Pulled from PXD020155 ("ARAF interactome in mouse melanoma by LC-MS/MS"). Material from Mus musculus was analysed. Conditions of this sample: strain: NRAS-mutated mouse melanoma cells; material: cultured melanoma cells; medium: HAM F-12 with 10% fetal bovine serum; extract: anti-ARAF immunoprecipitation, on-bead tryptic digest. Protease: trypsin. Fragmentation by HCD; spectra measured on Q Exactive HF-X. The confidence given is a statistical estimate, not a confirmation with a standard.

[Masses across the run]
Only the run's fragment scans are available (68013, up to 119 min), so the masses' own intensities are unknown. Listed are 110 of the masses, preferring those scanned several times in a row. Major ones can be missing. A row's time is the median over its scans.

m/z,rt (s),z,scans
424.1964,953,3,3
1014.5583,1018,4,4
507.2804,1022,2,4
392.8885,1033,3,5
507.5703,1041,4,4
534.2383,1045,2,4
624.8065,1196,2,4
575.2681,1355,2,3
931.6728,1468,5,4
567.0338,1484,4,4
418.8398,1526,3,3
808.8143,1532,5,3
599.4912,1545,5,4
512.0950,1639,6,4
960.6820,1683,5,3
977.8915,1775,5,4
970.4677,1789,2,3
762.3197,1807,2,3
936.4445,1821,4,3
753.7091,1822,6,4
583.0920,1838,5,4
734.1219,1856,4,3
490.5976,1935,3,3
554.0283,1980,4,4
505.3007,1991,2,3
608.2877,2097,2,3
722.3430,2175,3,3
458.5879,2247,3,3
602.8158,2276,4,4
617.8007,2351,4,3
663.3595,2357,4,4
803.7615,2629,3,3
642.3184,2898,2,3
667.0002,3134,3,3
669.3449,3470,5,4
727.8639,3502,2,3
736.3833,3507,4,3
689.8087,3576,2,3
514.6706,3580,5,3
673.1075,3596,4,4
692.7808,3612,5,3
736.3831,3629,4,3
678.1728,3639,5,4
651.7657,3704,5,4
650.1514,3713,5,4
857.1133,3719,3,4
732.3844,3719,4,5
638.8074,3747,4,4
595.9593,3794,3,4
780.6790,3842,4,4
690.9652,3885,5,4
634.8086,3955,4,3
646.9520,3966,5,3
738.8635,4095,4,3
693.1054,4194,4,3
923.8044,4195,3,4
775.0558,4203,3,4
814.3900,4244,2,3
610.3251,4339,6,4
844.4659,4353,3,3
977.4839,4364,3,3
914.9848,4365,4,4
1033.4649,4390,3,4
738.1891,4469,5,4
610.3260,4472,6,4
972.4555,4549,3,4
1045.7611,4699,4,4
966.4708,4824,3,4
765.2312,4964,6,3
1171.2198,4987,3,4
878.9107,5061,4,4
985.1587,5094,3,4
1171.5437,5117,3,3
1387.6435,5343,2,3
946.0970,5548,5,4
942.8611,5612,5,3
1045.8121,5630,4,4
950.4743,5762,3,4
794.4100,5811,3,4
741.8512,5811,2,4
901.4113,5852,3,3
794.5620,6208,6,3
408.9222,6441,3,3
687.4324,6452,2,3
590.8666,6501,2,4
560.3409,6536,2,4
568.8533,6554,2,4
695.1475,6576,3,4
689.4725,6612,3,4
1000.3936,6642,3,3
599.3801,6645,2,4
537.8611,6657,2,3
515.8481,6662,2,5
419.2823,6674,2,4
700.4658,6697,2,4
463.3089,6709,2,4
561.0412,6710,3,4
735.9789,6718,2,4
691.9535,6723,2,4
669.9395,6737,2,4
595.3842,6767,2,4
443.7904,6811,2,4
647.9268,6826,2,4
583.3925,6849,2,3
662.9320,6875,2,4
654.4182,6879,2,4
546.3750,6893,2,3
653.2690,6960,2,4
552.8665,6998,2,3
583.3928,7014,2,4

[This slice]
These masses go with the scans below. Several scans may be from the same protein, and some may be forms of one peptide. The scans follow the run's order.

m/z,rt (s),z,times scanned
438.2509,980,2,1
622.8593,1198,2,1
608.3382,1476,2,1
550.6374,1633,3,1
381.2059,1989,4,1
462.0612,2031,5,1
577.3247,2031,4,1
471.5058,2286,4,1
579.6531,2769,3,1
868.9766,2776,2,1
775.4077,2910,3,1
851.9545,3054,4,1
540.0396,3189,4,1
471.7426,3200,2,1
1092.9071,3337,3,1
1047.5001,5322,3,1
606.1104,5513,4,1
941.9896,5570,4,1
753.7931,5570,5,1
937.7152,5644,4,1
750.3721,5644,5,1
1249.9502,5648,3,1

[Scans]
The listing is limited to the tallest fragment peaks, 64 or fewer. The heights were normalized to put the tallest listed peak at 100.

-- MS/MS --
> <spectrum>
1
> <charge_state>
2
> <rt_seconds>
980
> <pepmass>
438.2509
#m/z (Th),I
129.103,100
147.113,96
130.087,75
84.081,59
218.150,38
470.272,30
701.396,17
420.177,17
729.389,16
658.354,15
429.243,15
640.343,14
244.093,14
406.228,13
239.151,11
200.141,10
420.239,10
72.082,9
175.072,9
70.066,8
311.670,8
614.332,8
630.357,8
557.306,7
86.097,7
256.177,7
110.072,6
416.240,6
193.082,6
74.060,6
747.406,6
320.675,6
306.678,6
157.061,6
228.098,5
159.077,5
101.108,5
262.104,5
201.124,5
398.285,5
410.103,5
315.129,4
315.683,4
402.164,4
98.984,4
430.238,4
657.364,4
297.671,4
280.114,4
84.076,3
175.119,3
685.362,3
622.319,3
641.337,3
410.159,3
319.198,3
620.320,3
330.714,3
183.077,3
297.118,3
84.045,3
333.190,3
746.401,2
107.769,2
Sequences that fit:
1. VRVDSTAK (confidence 0.99)
Protein: T-complex protein 1 subunit beta (Cct2, P80314)
Peak assignments: 72.08 imm V, 74.06 imm T, 84.08 imm K-NH3, 101.11 imm K, 129.10 y1-H2O, 130.09 y1-NH3, 147.11 y1, 200.14 y2-H2O, 201.12 y2-NH3, 218.15 y2, 239.15 b2-NH3, 256.18 b2, 319.20 y3, 320.68 b6-H2O^2, 406.23 y4, 429.24 prec-H2O^2, 470.27 b4, 557.31 b5, 620.32 y6, 630.36 a6, 640.34 b6-H2O, 658.35 b6, 701.40 a7, 729.39 b7

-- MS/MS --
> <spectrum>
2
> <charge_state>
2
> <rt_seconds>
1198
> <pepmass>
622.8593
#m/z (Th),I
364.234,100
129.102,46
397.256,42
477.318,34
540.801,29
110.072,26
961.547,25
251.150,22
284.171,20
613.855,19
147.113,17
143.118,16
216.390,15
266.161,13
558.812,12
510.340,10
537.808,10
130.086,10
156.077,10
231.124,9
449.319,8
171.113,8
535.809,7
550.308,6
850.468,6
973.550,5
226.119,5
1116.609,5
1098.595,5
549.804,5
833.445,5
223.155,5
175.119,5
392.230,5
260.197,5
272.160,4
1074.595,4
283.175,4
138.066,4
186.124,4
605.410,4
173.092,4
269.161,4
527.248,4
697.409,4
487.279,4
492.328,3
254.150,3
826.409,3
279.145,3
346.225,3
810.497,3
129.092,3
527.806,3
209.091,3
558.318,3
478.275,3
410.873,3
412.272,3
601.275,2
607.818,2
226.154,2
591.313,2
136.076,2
Sequences that fit:
1. GLTYLREKHK (confidence 0.99)
Protein: Dual specificity mitogen-activated protein kinase kinase 1 (Map2k1, P31938)
Peak assignments: 110.07 imm H, 129.10 y1-H2O, 130.09 y1-NH3, 136.08 imm Y, 143.12 a2, 147.11 y1, 171.11 b2, 254.15 b3-H2O, 266.16 y2-H2O, 272.16 b3, 284.17 y2, 412.27 y3, 478.28 y7-H2O^2, 487.28 y7^2, 537.81 y8^2, 540.80 b9-H2O^2, 549.80 b9^2, 550.31 b9^2 13C, 613.86 prec-H2O^2, 697.41 y5, 810.50 y6, 833.45 b7, 961.55 b8, 973.55 y7, 1074.60 y8, 1098.60 b9

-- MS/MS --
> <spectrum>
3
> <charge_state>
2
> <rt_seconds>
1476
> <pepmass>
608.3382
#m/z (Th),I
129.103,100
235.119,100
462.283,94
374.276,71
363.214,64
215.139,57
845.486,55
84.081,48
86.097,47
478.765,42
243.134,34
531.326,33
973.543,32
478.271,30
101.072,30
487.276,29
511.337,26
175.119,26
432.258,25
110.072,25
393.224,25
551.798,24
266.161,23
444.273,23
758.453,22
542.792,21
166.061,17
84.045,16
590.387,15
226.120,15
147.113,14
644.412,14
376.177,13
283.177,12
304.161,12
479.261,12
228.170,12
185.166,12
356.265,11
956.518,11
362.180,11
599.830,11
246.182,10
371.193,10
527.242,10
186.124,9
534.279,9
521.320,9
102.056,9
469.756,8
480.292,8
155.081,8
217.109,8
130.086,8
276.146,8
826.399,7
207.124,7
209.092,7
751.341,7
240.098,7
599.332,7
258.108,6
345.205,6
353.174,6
Sequences that fit:
1. LEQSNIVKER (confidence 0.99)
Protein: Peptidyl-prolyl cis-trans isomerase FKBP4 (Fkbp4, P30416)
Peak assignments: 84.05 imm E-H2O, 84.08 imm K-NH3, 86.10 imm L/I, 101.07 imm Q, 102.06 imm E, 175.12 y1, 215.14 a2, 243.13 b2, 304.16 y2, 371.19 b3, 432.26 y3, 478.27 y8-H2O^2, 478.77 y8-NH3^2, 487.28 y8^2, 531.33 y4, 542.79 y9-H2O^2, 551.80 y9^2, 599.33 prec-H2O^2, 599.83 prec-NH3^2, 644.41 y5, 758.45 y6, 845.49 y7, 956.52 y8-NH3, 973.54 y8

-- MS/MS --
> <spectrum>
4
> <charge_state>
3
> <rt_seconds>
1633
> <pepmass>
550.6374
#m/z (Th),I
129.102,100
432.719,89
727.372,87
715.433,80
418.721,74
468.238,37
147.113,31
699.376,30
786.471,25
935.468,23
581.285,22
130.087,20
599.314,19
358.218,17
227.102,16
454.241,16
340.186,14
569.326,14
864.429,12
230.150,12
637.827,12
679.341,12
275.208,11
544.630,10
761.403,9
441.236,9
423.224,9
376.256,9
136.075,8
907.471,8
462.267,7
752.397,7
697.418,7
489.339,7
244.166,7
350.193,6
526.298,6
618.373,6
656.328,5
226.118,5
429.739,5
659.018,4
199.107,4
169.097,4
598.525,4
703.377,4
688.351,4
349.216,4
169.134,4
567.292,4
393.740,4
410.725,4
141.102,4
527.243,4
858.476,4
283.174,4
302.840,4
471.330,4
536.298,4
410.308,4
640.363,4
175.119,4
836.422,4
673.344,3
Sequences that fit:
1. VDRLDGAHAPELTKK (confidence 0.99)
Protein: Glutaredoxin-3 (Glrx3, Q9CQM9)
Peak assignments: 129.10 y1-H2O, 130.09 y1-NH3, 141.10 internal AP-CO, 147.11 y1, 169.10 internal AP, 199.11 internal PE-CO, 227.10 internal PE, 230.15 internal TK, 275.21 y2, 340.19 internal PEL, 349.22 y6-H2O^2, 358.22 y6^2, 376.26 y3, 393.74 y7^2, 432.72 b8^2, 441.24 internal PELT, 462.27 y8^2, 468.24 b9^2, 471.33 y4-H2O, 489.34 y4, 526.30 y10^2, 544.63 prec-H2O^3, 569.33 internal PELTK, 581.29 b11^2, 599.31 b5, 637.83 b12^2, 656.33 b6, 679.34 b13-H2O^2, 688.35 b13^2, 697.42 y6-H2O, 699.38 a7, 715.43 y6, 727.37 b7, 752.40 b14^2, 786.47 y7, 864.43 b8, 907.47 a9, 935.47 b9

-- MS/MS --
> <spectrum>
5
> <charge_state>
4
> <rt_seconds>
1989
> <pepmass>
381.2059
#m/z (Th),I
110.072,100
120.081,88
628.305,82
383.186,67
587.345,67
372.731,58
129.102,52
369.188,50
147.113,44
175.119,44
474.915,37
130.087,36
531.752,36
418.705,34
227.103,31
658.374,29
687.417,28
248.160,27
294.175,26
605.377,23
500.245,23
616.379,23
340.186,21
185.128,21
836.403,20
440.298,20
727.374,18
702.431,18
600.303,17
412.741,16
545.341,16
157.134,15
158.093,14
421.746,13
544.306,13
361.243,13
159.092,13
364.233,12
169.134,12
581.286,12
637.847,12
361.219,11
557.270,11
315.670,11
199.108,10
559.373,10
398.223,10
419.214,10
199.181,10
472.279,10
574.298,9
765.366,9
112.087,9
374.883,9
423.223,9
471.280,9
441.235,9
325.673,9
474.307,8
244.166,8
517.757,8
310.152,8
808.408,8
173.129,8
Against scan 4, the neutral mass is about 128.10 Da lighter. The peaks in common include that scan's b7, b11^2 and y1. Moved by the same mass, divided by the ion's charge: that scan's y3 to 248.16 (y2 here), y4 to 361.24 (y3 here), y6 to 587.35 (y5 here), y6^2 to 294.18 (y5^2 here), y7 to 658.37 (y6 here).
Sequences that fit:
1. VDRLDGAHAPELTK (confidence 0.99)
Protein: Glutaredoxin-3 (Glrx3, Q9CQM9)
Peak assignments: 110.07 imm H, 112.09 imm R-NH3, 129.10 y1-H2O, 130.09 y1-NH3, 147.11 y1, 248.16 y2, 294.18 y5^2, 340.19 internal PEL, 361.24 y3, 398.22 y7^2, 441.24 internal PELT, 472.28 y4-H2O, 474.92 y13^3, 500.25 internal DRLD, 581.29 b11^2, 587.35 y5, 658.37 y6, 727.37 b7

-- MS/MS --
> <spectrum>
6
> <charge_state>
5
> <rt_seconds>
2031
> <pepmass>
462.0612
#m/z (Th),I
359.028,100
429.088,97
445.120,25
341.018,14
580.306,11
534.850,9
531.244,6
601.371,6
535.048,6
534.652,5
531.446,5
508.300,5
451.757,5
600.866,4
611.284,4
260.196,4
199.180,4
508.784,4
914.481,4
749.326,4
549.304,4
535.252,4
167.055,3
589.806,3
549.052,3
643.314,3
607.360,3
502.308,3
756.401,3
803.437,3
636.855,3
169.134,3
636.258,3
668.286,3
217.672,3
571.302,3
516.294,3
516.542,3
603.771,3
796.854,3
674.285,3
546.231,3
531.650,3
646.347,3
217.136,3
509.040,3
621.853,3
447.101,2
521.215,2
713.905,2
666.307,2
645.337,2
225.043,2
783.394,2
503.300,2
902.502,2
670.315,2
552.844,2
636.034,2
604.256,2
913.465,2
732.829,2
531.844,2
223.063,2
Sequences that fit:
1. IMHRDVKPSNILVNSRGEIK (confidence 0.90)
Protein: Dual specificity mitogen-activated protein kinase kinase 1 (Map2k1, P31938) (or a close relative)
Peak assignments: 217.14 a2, 260.20 y2, 451.76 y8^2, 508.30 y9^2, 589.81 b10^2, 621.85 y11^2, 646.35 b11^2, 713.91 y13^2, 803.44 y7, 902.50 y8

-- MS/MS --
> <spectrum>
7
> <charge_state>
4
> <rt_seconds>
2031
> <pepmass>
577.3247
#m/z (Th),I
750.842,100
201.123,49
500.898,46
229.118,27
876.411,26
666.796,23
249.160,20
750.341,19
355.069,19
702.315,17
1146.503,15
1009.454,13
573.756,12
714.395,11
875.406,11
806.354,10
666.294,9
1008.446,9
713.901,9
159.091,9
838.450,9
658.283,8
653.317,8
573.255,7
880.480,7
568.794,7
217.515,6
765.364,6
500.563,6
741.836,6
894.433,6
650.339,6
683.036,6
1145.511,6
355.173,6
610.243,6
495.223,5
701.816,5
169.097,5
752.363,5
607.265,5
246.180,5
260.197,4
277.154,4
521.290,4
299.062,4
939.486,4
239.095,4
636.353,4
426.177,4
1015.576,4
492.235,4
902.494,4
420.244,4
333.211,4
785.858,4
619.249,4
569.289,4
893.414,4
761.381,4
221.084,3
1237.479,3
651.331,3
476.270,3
The same neutral mass as scan 6, in a different charge state and at about the same time. Shared peaks include scan 6's y2, y8 and y13^2.
Sequences that fit:
1. IMHRDVKPSNILVNSRGEIK (confidence 0.90)
Protein: Dual specificity mitogen-activated protein kinase kinase 1 (Map2k1, P31938) (or a close relative)
Peak assignments: 260.20 y2, 476.27 y13^3, 653.32 b5, 683.04 b18^3, 713.90 y13^2, 880.48 b7, 902.49 y8, 1015.58 y9
Probably co-isolated: VEPAWHDQDETSSVK (3+), giving 229.12 b2, 246.18 y2, 333.21 y3, 420.24 y4, 521.29 y5, 765.36 y7, 893.41 y8, 1008.45 y9, 1145.51 y10

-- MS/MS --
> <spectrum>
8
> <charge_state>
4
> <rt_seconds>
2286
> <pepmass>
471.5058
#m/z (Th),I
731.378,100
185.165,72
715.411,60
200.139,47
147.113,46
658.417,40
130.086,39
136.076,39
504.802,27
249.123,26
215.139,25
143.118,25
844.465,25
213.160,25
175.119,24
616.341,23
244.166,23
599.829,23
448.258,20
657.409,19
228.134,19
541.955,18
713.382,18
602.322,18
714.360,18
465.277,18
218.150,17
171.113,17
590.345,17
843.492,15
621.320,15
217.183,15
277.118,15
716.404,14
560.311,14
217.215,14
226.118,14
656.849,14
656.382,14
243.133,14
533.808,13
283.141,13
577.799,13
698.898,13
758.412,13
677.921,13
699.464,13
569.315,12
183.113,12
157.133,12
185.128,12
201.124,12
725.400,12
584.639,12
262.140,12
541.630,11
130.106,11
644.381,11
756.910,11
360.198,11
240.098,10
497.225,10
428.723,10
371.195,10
Sequences that fit:
1. LEQSNIVKERGTAYFK (confidence 0.90)
Protein: Peptidyl-prolyl cis-trans isomerase FKBP4 (Fkbp4, P30416)
Peak assignments: 130.09 y1-NH3, 136.08 imm Y, 147.11 y1, 215.14 a2, 243.13 b2, 371.20 b3, 599.83 y10^2, 656.38 y11^2, 713.38 y12^2, 756.91 y13^2

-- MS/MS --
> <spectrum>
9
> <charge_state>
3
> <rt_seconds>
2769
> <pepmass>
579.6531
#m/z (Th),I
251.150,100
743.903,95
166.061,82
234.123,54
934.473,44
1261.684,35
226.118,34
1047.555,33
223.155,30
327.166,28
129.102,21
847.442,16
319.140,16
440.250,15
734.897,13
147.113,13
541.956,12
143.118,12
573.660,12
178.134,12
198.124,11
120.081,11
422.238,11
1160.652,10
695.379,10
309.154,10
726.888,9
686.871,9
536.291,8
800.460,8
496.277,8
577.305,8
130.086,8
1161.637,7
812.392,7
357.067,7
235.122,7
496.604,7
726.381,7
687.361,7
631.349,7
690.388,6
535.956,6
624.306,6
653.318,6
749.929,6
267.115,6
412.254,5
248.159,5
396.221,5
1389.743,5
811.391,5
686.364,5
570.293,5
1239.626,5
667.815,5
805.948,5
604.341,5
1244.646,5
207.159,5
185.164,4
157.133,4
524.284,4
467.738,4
Sequences that fit:
1. IHPQTIISGWREATK (confidence 0.99)
Protein: T-complex protein 1 subunit beta (Cct2, P80314)
Peak assignments: 129.10 y1-H2O, 130.09 y1-NH3, 147.11 y1, 198.12 internal PQ-CO, 223.16 a2, 226.12 internal PQ, 248.16 y2, 251.15 b2, 309.15 internal PQT-H2O, 327.17 internal PQT, 440.25 internal PQTI, 467.74 y8^2, 524.28 y9^2, 541.96 y14^3, 577.31 b5, 604.34 y5, 631.35 y11^2, 686.36 y12-H2O^2, 686.87 y12-NH3^2, 690.39 b6, 695.38 y12^2, 734.90 y13-H2O^2, 743.90 y13^2, 847.44 y7, 934.47 y8, 1047.56 y9, 1160.65 y10, 1244.65 y11-NH3, 1261.68 y11, 1389.74 y12

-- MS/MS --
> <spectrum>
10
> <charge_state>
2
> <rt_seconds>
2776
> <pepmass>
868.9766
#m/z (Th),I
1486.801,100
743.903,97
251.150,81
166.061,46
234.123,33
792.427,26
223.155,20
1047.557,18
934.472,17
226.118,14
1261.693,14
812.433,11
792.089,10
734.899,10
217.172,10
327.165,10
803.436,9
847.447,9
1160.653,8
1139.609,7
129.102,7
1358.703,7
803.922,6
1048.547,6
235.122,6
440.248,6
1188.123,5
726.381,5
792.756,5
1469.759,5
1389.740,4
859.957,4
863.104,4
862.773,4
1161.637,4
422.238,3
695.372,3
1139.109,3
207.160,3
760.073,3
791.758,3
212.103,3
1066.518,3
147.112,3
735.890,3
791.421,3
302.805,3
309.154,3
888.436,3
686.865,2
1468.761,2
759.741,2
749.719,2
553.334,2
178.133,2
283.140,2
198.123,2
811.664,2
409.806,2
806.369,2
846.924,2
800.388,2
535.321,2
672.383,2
The same neutral mass as scan 9, at another charge and at about the same time. Recurring here: scan 9's y7, y8, y9, y10, y11, y12, y12^2 and y13^2.
Sequences that fit:
1. IHPQTIISGWREATK (confidence 0.99)
Protein: T-complex protein 1 subunit beta (Cct2, P80314)
Peak assignments: 129.10 y1-H2O, 147.11 y1, 198.12 internal PQ-CO, 223.16 a2, 226.12 internal PQ, 251.15 b2, 309.15 internal PQT-H2O, 327.17 internal PQT, 440.25 internal PQTI, 553.33 internal PQTII, 672.38 b6-H2O, 686.87 y12-NH3^2, 695.37 y12^2, 734.90 y13-H2O^2, 743.90 y13^2, 803.44 y14-H2O^2, 803.92 y14-NH3^2, 812.43 y14^2, 847.45 y7, 859.96 prec-H2O^2, 934.47 y8, 1047.56 y9, 1160.65 y10, 1261.69 y11, 1389.74 y12, 1469.76 y13-NH3, 1486.80 y13

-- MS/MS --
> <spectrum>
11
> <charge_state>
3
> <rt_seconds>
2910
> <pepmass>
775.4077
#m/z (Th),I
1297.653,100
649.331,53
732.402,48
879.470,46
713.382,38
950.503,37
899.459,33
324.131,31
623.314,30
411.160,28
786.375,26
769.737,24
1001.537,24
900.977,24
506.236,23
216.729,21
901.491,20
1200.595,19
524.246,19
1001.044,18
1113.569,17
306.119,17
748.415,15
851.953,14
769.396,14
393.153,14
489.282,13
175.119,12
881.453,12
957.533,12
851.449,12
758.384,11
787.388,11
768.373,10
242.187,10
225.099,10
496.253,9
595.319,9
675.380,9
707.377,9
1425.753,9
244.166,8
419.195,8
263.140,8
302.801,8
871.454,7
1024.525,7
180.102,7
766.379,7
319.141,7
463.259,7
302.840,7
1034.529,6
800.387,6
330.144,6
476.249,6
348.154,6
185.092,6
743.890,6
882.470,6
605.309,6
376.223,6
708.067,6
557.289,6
Sequences that fit:
1. GEHSIVYLKPSYAFGSVGKER (confidence 0.98)
Protein: Peptidyl-prolyl cis-trans isomerase FKBP4 (Fkbp4, P30416)
Peak assignments: 175.12 y1, 185.09 internal PS, 225.10 internal HS, 242.19 internal LK, 263.14 internal VY, 306.12 b3-H2O, 324.13 b3, 330.14 internal PSY-H2O, 348.15 internal PSY, 376.22 internal IVY, 393.15 b4-H2O, 411.16 b4, 419.20 internal PSYA, 463.26 internal SIVY, 476.25 internal KPSY, 489.28 y4, 496.25 a5, 506.24 b5-H2O, 524.25 b5, 557.29 y10^2, 595.32 a6, 605.31 b6-H2O, 623.31 b6, 649.33 y12^2, 675.38 y6, 713.38 y13^2, 732.40 y7, 758.38 a7, 768.37 b7-H2O, 769.40 prec-H2O^3, 769.74 prec-NH3^3, 786.38 b7, 851.45 y15^2, 851.95 y15^2 13C, 879.47 y8, 881.45 b8-H2O, 899.46 b8, 900.98 y16^2, 950.50 y9, 957.53 y17^2, 1001.04 y18^2, 1001.54 y18^2 13C, 1113.57 y10, 1200.60 y11, 1297.65 y12, 1425.75 y13

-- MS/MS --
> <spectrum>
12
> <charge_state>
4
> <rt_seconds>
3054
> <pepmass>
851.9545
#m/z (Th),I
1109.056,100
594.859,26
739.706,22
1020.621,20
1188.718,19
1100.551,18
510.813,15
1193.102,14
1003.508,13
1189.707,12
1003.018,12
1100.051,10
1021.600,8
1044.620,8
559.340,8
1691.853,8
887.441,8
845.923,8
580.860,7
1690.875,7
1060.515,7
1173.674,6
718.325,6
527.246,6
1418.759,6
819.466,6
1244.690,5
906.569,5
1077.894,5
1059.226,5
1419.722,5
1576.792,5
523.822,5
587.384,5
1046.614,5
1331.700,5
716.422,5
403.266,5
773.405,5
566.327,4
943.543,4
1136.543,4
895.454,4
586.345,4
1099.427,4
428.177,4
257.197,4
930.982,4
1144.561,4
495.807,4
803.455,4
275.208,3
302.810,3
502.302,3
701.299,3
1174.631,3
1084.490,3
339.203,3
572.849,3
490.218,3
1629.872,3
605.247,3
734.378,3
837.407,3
Sequences that fit:
1. KKPTPIQLNPAPDGSAVNGTSSAETNLEALQKK (confidence 0.99)
Protein: Dual specificity mitogen-activated protein kinase kinase 1 (Map2k1, P31938)
Peak assignments: 257.20 b2, 275.21 y2, 339.20 internal PIQ, 403.27 y3, 428.18 internal PDGSA, 502.30 b9-NH3^2, 510.81 b9^2, 527.25 internal PDGSAV, 559.34 b10^2, 566.33 internal PIQLN, 586.35 b11-NH3^2, 587.38 y5, 594.86 b11^2, 716.42 y6, 739.71 y22^3, 837.41 y16-NH3^2, 845.92 y16^2, 895.45 y17^2, 906.57 b8, 930.98 y18^2, 943.54 y8, 1003.02 y20^2, 1020.62 b9, 1044.62 y9, 1060.52 y21^2, 1100.05 y22-H2O^2, 1100.55 y22-NH3^2, 1109.06 y22^2, 1144.56 y23^2, 1188.72 b11, 1193.10 y24^2, 1244.69 y11, 1331.70 y12, 1418.76 y13, 1576.79 y15, 1629.87 b32^2, 1690.88 y16

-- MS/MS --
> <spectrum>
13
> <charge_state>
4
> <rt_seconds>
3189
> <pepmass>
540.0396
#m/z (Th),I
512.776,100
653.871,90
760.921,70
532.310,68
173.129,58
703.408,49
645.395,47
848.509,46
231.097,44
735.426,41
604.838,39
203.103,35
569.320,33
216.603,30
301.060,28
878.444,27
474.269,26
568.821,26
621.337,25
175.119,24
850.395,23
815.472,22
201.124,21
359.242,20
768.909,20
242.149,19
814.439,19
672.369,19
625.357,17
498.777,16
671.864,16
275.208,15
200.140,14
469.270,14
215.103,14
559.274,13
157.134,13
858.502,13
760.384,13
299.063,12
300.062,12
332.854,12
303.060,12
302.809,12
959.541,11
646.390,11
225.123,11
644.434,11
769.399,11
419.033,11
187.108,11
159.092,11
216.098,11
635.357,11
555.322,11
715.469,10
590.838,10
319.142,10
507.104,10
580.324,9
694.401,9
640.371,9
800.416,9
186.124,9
Sequences that fit:
1. GLFRRGEAHLAVNDFDLAR (confidence 0.90)
Protein: Peptidyl-prolyl cis-trans isomerase FKBP4 (Fkbp4, P30416)
Peak assignments: 175.12 y1, 359.24 y3, 474.27 y4, 512.78 b9^2, 569.32 b10^2, 604.84 b11^2, 621.34 y5, 768.91 b14^2

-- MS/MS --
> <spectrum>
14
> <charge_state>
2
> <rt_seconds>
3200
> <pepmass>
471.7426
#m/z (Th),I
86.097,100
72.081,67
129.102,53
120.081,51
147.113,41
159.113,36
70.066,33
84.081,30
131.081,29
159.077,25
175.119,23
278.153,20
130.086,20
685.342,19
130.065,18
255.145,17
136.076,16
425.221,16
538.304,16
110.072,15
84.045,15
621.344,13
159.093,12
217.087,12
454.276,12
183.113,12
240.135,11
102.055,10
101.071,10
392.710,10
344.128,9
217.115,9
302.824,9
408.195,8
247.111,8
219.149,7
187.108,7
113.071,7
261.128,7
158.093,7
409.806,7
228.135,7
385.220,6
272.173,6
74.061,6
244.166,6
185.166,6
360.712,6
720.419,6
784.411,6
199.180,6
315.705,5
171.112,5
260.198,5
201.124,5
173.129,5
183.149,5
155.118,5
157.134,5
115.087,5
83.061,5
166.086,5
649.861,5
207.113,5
Sequences that fit:
1. ASVM(ox)LFMK (confidence 0.99)
Protein: Glutaredoxin-3 (Glrx3, Q9CQM9)
Peak assignments: 72.08 imm V, 84.08 imm K-NH3, 86.10 imm L/I, 120.08 imm F, 129.10 y1-H2O, 130.09 y1-NH3, 131.08 a2, 147.11 y1, 159.08 b2, 159.11 internal SV-CO, 187.11 internal SV, 240.14 b3-H2O, 247.11 internal VM(ox), 261.13 y2-NH3, 278.15 y2, 360.71 y6-CH4SO^2, 392.71 y6^2, 408.20 y3-NH3, 425.22 y3, 538.30 y4, 621.34 y5-CH4SO, 685.34 y5, 784.41 y6

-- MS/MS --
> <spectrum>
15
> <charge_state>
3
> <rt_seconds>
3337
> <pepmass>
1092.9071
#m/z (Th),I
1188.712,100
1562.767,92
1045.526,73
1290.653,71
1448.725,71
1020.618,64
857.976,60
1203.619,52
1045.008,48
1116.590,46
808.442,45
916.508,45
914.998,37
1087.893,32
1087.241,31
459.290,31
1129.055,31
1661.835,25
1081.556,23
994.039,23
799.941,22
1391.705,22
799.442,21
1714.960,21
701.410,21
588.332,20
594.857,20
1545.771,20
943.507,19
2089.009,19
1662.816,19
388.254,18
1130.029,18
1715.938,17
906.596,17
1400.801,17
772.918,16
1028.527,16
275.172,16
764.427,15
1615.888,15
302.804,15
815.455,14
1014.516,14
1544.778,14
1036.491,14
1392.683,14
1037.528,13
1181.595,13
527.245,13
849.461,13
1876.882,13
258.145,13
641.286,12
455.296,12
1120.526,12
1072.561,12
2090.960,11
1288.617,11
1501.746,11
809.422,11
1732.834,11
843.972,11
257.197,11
Relative to scan 12, this peptide measures about 128.09 Da lighter. Recurring here: that scan's b2, b9, b11 and b11^2. Shifted by that mass: that scan's y3 to 275.17 (y2 here), y5 to 459.29 (y4 here), y6 to 588.33 (y5 here), y8 to 815.46 (y7 here), y11 to 1116.59 (y10 here).
Sequences that fit:
1. KKPTPIQLNPAPDGSAVNGTSSAETNLEALQK (confidence 0.99)
Protein: Dual specificity mitogen-activated protein kinase kinase 1 (Map2k1, P31938)
Peak assignments: 257.20 b2, 258.15 y2-NH3, 275.17 y2, 388.25 y3, 455.30 b4, 459.29 y4, 527.25 internal PDGSAV, 588.33 y5, 594.86 b11^2, 701.41 y6, 772.92 b15^2, 799.44 b16-H2O^2, 799.94 b16-NH3^2, 808.44 b16^2, 815.46 y7, 849.46 b17-NH3^2, 857.98 b17^2, 915.00 b18^2, 916.51 y8, 943.51 b19^2, 994.04 b20^2, 1020.62 b9, 1028.53 y9-NH3, 1036.49 y21-NH3^2, 1045.01 y21^2, 1072.56 b22-NH3^2, 1087.24 prec-NH3^3, 1116.59 y10, 1120.53 y23-NH3^2, 1129.06 y23^2, 1188.71 b11, 1203.62 y11, 1290.65 y12, 1391.71 y13, 1400.80 b13, 1448.73 y14, 1501.75 b30^2, 1544.78 y15-H2O, 1545.77 y15-H2O 13C, 1562.77 y15, 1615.89 b16, 1661.84 y16, 1714.96 b17, 2089.01 y21

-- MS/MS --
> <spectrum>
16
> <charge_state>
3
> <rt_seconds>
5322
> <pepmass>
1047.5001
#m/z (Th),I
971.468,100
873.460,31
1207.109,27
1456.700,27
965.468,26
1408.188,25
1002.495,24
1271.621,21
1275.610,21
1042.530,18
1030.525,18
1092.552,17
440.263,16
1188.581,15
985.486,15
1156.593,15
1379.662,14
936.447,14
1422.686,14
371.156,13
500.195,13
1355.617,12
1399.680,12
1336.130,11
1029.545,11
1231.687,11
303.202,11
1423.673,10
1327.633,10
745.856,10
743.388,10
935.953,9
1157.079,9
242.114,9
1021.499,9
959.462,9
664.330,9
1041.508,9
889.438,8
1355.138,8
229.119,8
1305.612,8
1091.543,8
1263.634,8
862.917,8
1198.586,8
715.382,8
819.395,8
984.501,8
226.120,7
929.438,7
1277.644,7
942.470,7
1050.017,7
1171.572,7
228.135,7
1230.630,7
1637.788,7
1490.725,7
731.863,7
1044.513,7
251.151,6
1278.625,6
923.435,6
Sequences that fit:
1. LDPGSEETQTLVREYFSWEGTFQHVGK (confidence 0.99)
Protein: Elongation factor 1-gamma (Eef1g, Q9D8N0)
Peak assignments: 229.12 b2, 242.11 internal PGS, 303.20 y3, 371.16 internal PGSE, 440.26 y4, 715.38 y6, 873.46 y8, 935.95 y15^2, 936.45 y15^2 13C, 971.47 y25^3, 984.50 y9-H2O, 985.49 y16^2, 1002.50 y9, 1041.51 prec-H2O^3, 1092.55 y18^2, 1156.59 y19^2, 1171.57 y10-NH3, 1188.58 y10, 1198.59 y20-NH3^2, 1207.11 y20^2, 1271.62 y21^2, 1275.61 y11, 1327.63 y22-NH3^2, 1336.13 y22^2, 1379.66 y23^2, 1399.68 y24-NH3^2, 1408.19 y24^2, 1422.69 y12, 1456.70 y25^2

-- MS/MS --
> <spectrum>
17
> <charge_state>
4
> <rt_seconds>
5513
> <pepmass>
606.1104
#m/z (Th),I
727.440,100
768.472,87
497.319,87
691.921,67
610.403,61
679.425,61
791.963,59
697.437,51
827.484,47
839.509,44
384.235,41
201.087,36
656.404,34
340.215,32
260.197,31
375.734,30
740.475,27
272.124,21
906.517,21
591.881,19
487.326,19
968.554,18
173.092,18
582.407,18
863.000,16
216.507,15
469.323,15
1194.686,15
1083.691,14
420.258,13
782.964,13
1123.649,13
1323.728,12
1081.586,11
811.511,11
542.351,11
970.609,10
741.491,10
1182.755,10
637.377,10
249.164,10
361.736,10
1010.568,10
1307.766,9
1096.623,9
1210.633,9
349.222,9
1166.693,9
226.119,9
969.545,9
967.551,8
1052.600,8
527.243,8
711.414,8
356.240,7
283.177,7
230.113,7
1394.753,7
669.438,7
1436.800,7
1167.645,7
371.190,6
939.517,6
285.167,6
Sequences that fit:
1. RQVLLSAAEAAEVILRVDNIIK (confidence 0.99)
Protein: T-complex protein 1 subunit beta (Cct2, P80314)
Peak assignments: 173.09 internal AE-CO, 201.09 internal AE, 230.11 internal SAA, 249.16 b4^2, 260.20 y2, 272.12 internal AAE, 285.17 b2, 340.22 b6-H2O^2, 349.22 b6^2, 356.24 a3, 371.19 internal AAEV, 375.73 b7-H2O^2, 384.24 b3, 420.26 b8^2, 469.32 a4, 487.33 y4, 497.32 b4, 542.35 y9^2, 582.41 a5, 591.88 y10^2, 610.40 b5, 656.40 y11^2, 669.44 a6, 679.43 b6-H2O, 691.92 y12^2, 697.44 b6, 727.44 y13^2, 740.48 a7, 768.47 b7, 782.96 b15^2, 791.96 y14^2, 811.51 a8, 827.48 y15^2, 839.51 b8, 863.00 y16^2, 906.52 y17^2, 968.55 b9, 970.61 y8, 1083.69 y9, 1182.76 y10

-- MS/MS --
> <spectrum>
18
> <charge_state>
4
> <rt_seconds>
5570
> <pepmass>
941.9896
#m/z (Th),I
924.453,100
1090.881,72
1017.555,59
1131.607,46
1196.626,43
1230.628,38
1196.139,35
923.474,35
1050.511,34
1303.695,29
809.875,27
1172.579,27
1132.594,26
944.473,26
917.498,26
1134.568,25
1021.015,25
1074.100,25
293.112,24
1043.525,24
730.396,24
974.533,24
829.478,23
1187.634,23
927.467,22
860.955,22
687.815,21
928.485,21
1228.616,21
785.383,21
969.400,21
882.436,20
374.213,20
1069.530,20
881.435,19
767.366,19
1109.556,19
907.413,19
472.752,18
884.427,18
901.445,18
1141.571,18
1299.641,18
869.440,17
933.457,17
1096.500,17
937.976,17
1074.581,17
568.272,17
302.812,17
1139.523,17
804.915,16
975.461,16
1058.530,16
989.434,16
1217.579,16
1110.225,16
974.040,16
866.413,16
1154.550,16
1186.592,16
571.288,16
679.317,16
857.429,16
Sequences that fit:
1. HIQHTLVDSQSQEDISLLLQLVQNRDFQNAFK (confidence 0.90)
Protein: Protein PALS1 (Pals1, Q9JLB2)
Peak assignments: 472.75 b8^2, 571.29 b10-H2O^2, 679.32 b12-NH3^2, 730.40 b6, 809.88 b14^2, 829.48 b7, 860.96 y14^2, 866.41 b15^2, 917.50 y15^2, 927.47 b8-NH3, 974.04 y16^2, 974.53 y16^2 13C, 1017.56 y17^2, 1074.10 y18^2, 1131.61 y19^2, 1134.57 b20-H2O^2, 1141.57 b10-H2O, 1187.63 y20-NH3^2, 1196.14 y20^2, 1228.62 b11-H2O, 1303.70 y22^2

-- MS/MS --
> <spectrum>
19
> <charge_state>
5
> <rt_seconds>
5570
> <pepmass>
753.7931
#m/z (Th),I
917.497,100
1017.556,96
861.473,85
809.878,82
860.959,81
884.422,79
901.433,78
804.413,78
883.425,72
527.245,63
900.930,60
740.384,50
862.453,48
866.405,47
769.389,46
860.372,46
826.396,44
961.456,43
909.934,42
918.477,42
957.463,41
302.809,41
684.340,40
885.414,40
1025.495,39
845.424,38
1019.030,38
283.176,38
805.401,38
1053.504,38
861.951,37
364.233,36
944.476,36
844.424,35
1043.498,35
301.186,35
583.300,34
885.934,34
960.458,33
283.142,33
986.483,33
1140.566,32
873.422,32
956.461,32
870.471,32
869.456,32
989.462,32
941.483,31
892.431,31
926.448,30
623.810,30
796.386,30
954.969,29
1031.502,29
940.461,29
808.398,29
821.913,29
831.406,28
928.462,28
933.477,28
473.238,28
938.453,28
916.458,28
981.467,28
Same neutral mass as scan 18, at another charge and at about the same time. Recurring here: that scan's b14^2, b15^2, y14^2, y15^2 and y17^2.
Sequences that fit:
1. HIQHTLVDSQSQEDISLLLQLVQNRDFQNAFK (confidence 0.90)
Protein: Protein PALS1 (Pals1, Q9JLB2)
Peak assignments: 623.81 b11^2, 740.38 y12^2, 804.41 y13^2, 809.88 b14^2, 860.96 y14^2, 866.41 b15^2, 869.46 y22^3, 900.93 b16-H2O^2, 901.43 b16-NH3^2, 909.93 b16^2, 917.50 y15^2, 957.46 b17-H2O^2, 1017.56 y17^2

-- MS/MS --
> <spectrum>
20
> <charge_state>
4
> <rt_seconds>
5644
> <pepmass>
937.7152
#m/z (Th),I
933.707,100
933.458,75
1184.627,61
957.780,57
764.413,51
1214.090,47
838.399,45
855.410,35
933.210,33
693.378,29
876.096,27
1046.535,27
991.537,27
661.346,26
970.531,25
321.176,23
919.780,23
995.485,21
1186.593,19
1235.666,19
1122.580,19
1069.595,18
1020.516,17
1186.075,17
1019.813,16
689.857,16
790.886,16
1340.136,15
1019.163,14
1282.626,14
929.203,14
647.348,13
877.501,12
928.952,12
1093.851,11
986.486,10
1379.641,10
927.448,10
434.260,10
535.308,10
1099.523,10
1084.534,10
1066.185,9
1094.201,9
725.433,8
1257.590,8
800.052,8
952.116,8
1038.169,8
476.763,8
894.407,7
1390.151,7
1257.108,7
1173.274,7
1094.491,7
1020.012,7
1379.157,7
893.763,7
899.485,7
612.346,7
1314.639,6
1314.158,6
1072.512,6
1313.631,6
Sequences that fit:
1. AAREALLSSAVDHGSDEARFWQDLMNIAGTTLSSK (confidence 0.99)
Protein: T-complex protein 1 subunit beta (Cct2, P80314)
Peak assignments: 321.18 y3, 434.26 y4, 476.76 b10-H2O^2, 535.31 y5, 612.35 b6, 661.35 b13^2, 689.86 b14^2, 693.38 y7, 725.43 b7, 764.41 y8, 790.89 b16^2, 800.05 b22^3, 838.40 b23^3, 855.41 b17^2, 876.10 b24^3, 877.50 y9, 893.76 y24^3, 899.49 b9, 919.78 b25^3, 933.21 prec-H2O^4, 933.46 prec-NH3^4, 933.71 prec-NH3^4 13C, 957.78 b26^3, 970.53 b10, 991.54 y10, 995.49 b27^3, 1019.16 b28^3, 1020.01 y18^2, 1038.17 b29^3, 1069.60 b11, 1084.53 y19^2, 1122.58 y11, 1184.63 b12, 1214.09 y22^2, 1235.67 y12, 1257.11 b23^2, 1282.63 y23^2, 1313.63 b24^2, 1340.14 y24^2, 1379.16 b25^2

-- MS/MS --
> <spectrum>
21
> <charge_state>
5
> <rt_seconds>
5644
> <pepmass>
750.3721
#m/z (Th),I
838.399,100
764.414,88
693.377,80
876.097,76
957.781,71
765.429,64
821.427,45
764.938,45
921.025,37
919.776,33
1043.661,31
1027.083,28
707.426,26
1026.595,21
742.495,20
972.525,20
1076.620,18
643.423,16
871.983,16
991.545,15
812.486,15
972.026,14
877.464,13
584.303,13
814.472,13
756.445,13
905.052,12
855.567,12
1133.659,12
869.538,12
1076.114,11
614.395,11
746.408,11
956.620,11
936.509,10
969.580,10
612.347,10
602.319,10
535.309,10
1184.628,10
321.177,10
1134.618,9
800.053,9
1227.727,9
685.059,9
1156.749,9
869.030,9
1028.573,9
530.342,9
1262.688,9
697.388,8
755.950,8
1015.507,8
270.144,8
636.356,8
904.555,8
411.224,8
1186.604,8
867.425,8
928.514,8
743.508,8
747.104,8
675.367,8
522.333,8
Same neutral mass as scan 20, at another charge and at about the same time. The peaks in common include scan 20's b24^3, b25^3, b26^3, y3, y5, y7, y8 and y10.
Sequences that fit:
1. AAREALLSSAVDHGSDEARFWQDLMNIAGTTLSSK (confidence 0.90)
Protein: T-complex protein 1 subunit beta (Cct2, P80314)
Peak assignments: 321.18 y3, 535.31 y5, 584.30 b12-NH3^2, 612.35 b6, 636.36 y6, 675.37 y7-H2O, 693.38 y7, 707.43 b7-H2O, 746.41 y8-H2O, 764.41 y8, 800.05 b22^3, 838.40 b23^3, 876.10 b24^3, 919.78 b25^3, 957.78 b26^3, 991.55 y10, 1184.63 b12

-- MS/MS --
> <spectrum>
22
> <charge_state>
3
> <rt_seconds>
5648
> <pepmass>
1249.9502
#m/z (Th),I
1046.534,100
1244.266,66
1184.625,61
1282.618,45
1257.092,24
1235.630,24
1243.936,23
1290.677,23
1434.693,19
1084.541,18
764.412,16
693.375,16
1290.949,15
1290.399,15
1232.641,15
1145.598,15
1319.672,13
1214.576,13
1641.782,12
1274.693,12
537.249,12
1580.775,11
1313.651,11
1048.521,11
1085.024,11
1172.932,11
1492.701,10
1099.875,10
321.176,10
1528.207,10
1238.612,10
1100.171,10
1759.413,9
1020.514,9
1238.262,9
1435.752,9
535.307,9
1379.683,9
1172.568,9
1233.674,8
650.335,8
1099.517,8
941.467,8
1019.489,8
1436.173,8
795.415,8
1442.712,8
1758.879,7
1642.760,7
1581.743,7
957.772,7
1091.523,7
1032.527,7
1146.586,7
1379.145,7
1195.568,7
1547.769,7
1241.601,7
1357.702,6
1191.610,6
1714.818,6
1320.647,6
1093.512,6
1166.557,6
Same neutral mass as scan 20, in a different charge state and at about the same time. Shared peaks include scan 20's b23^2, b25^2, y3, y5, y7, y8, y19^2 and y23^2.
Sequences that fit:
1. AAREALLSSAVDHGSDEARFWQDLMNIAGTTLSSK (confidence 0.90)
Protein: T-complex protein 1 subunit beta (Cct2, P80314)
Peak assignments: 321.18 y3, 535.31 y5, 693.38 y7, 764.41 y8, 1084.54 y19^2, 1184.63 b12, 1243.94 prec-H2O^3, 1244.27 prec-NH3^3, 1257.09 b23^2, 1282.62 y23^2, 1379.15 b25^2, 1436.17 b26^2, 1580.78 b16

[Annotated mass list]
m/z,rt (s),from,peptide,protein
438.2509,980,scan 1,VRVDSTAK,Cct2
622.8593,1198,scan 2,GLTYLREKHK,Map2k1
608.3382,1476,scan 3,LEQSNIVKER,Fkbp4
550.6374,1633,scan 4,VDRLDGAHAPELTKK,Glrx3
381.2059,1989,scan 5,VDRLDGAHAPELTK,Glrx3
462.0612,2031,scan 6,IMHRDVKPSNILVNSRGEIK,Map2k1 (or a close relative)
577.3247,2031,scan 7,IMHRDVKPSNILVNSRGEIK,Map2k1 (or a close relative)
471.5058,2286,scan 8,LEQSNIVKERGTAYFK,Fkbp4
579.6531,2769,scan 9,IHPQTIISGWREATK,Cct2
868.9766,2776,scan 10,IHPQTIISGWREATK,Cct2
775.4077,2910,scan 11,GEHSIVYLKPSYAFGSVGKER,Fkbp4
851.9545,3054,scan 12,KKPTPIQLNPAPDGSAVNGTSSAETNLEALQKK,Map2k1
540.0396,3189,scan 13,GLFRRGEAHLAVNDFDLAR,Fkbp4
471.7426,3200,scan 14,ASVM(ox)LFMK,Glrx3
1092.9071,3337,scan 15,KKPTPIQLNPAPDGSAVNGTSSAETNLEALQK,Map2k1
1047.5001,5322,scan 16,LDPGSEETQTLVREYFSWEGTFQHVGK,Eef1g
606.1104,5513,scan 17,RQVLLSAAEAAEVILRVDNIIK,Cct2
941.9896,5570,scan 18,HIQHTLVDSQSQEDISLLLQLVQNRDFQNAFK,Pals1
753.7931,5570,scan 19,HIQHTLVDSQSQEDISLLLQLVQNRDFQNAFK,Pals1
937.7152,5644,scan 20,AAREALLSSAVDHGSDEARFWQDLMNIAGTTLSSK,Cct2
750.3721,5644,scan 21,AAREALLSSAVDHGSDEARFWQDLMNIAGTTLSSK,Cct2
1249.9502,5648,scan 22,AAREALLSSAVDHGSDEARFWQDLMNIAGTTLSSK,Cct2

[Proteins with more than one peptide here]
- Scans 1, 9, 10, 17, 20, 21 and 22: 4 peptides of T-complex protein 1 subunit beta (Cct2, P80314). These scans cover residues 121-170, 256-263 and 501-522 of its 535 residues.
- Scans 2, 6, 7, 12 and 15: 4 peptides of Dual specificity mitogen-activated protein kinase kinase 1 (Map2k1, P31938). These scans cover residues 4-36 and 176-205 of its 393 residues. 1 of the peptides could also come from a close relative.
- Scans 3, 8, 11 and 13: 4 peptides of Peptidyl-prolyl cis-trans isomerase FKBP4 (Fkbp4, P30416). These scans cover residues 214-234, 267-282 and 355-373 of its 458 residues.
- Scans 4, 5 and 14: 3 peptides of Glutaredoxin-3 (Glrx3, Q9CQM9). These scans cover residues 99-113 and 248-255 of its 337 residues.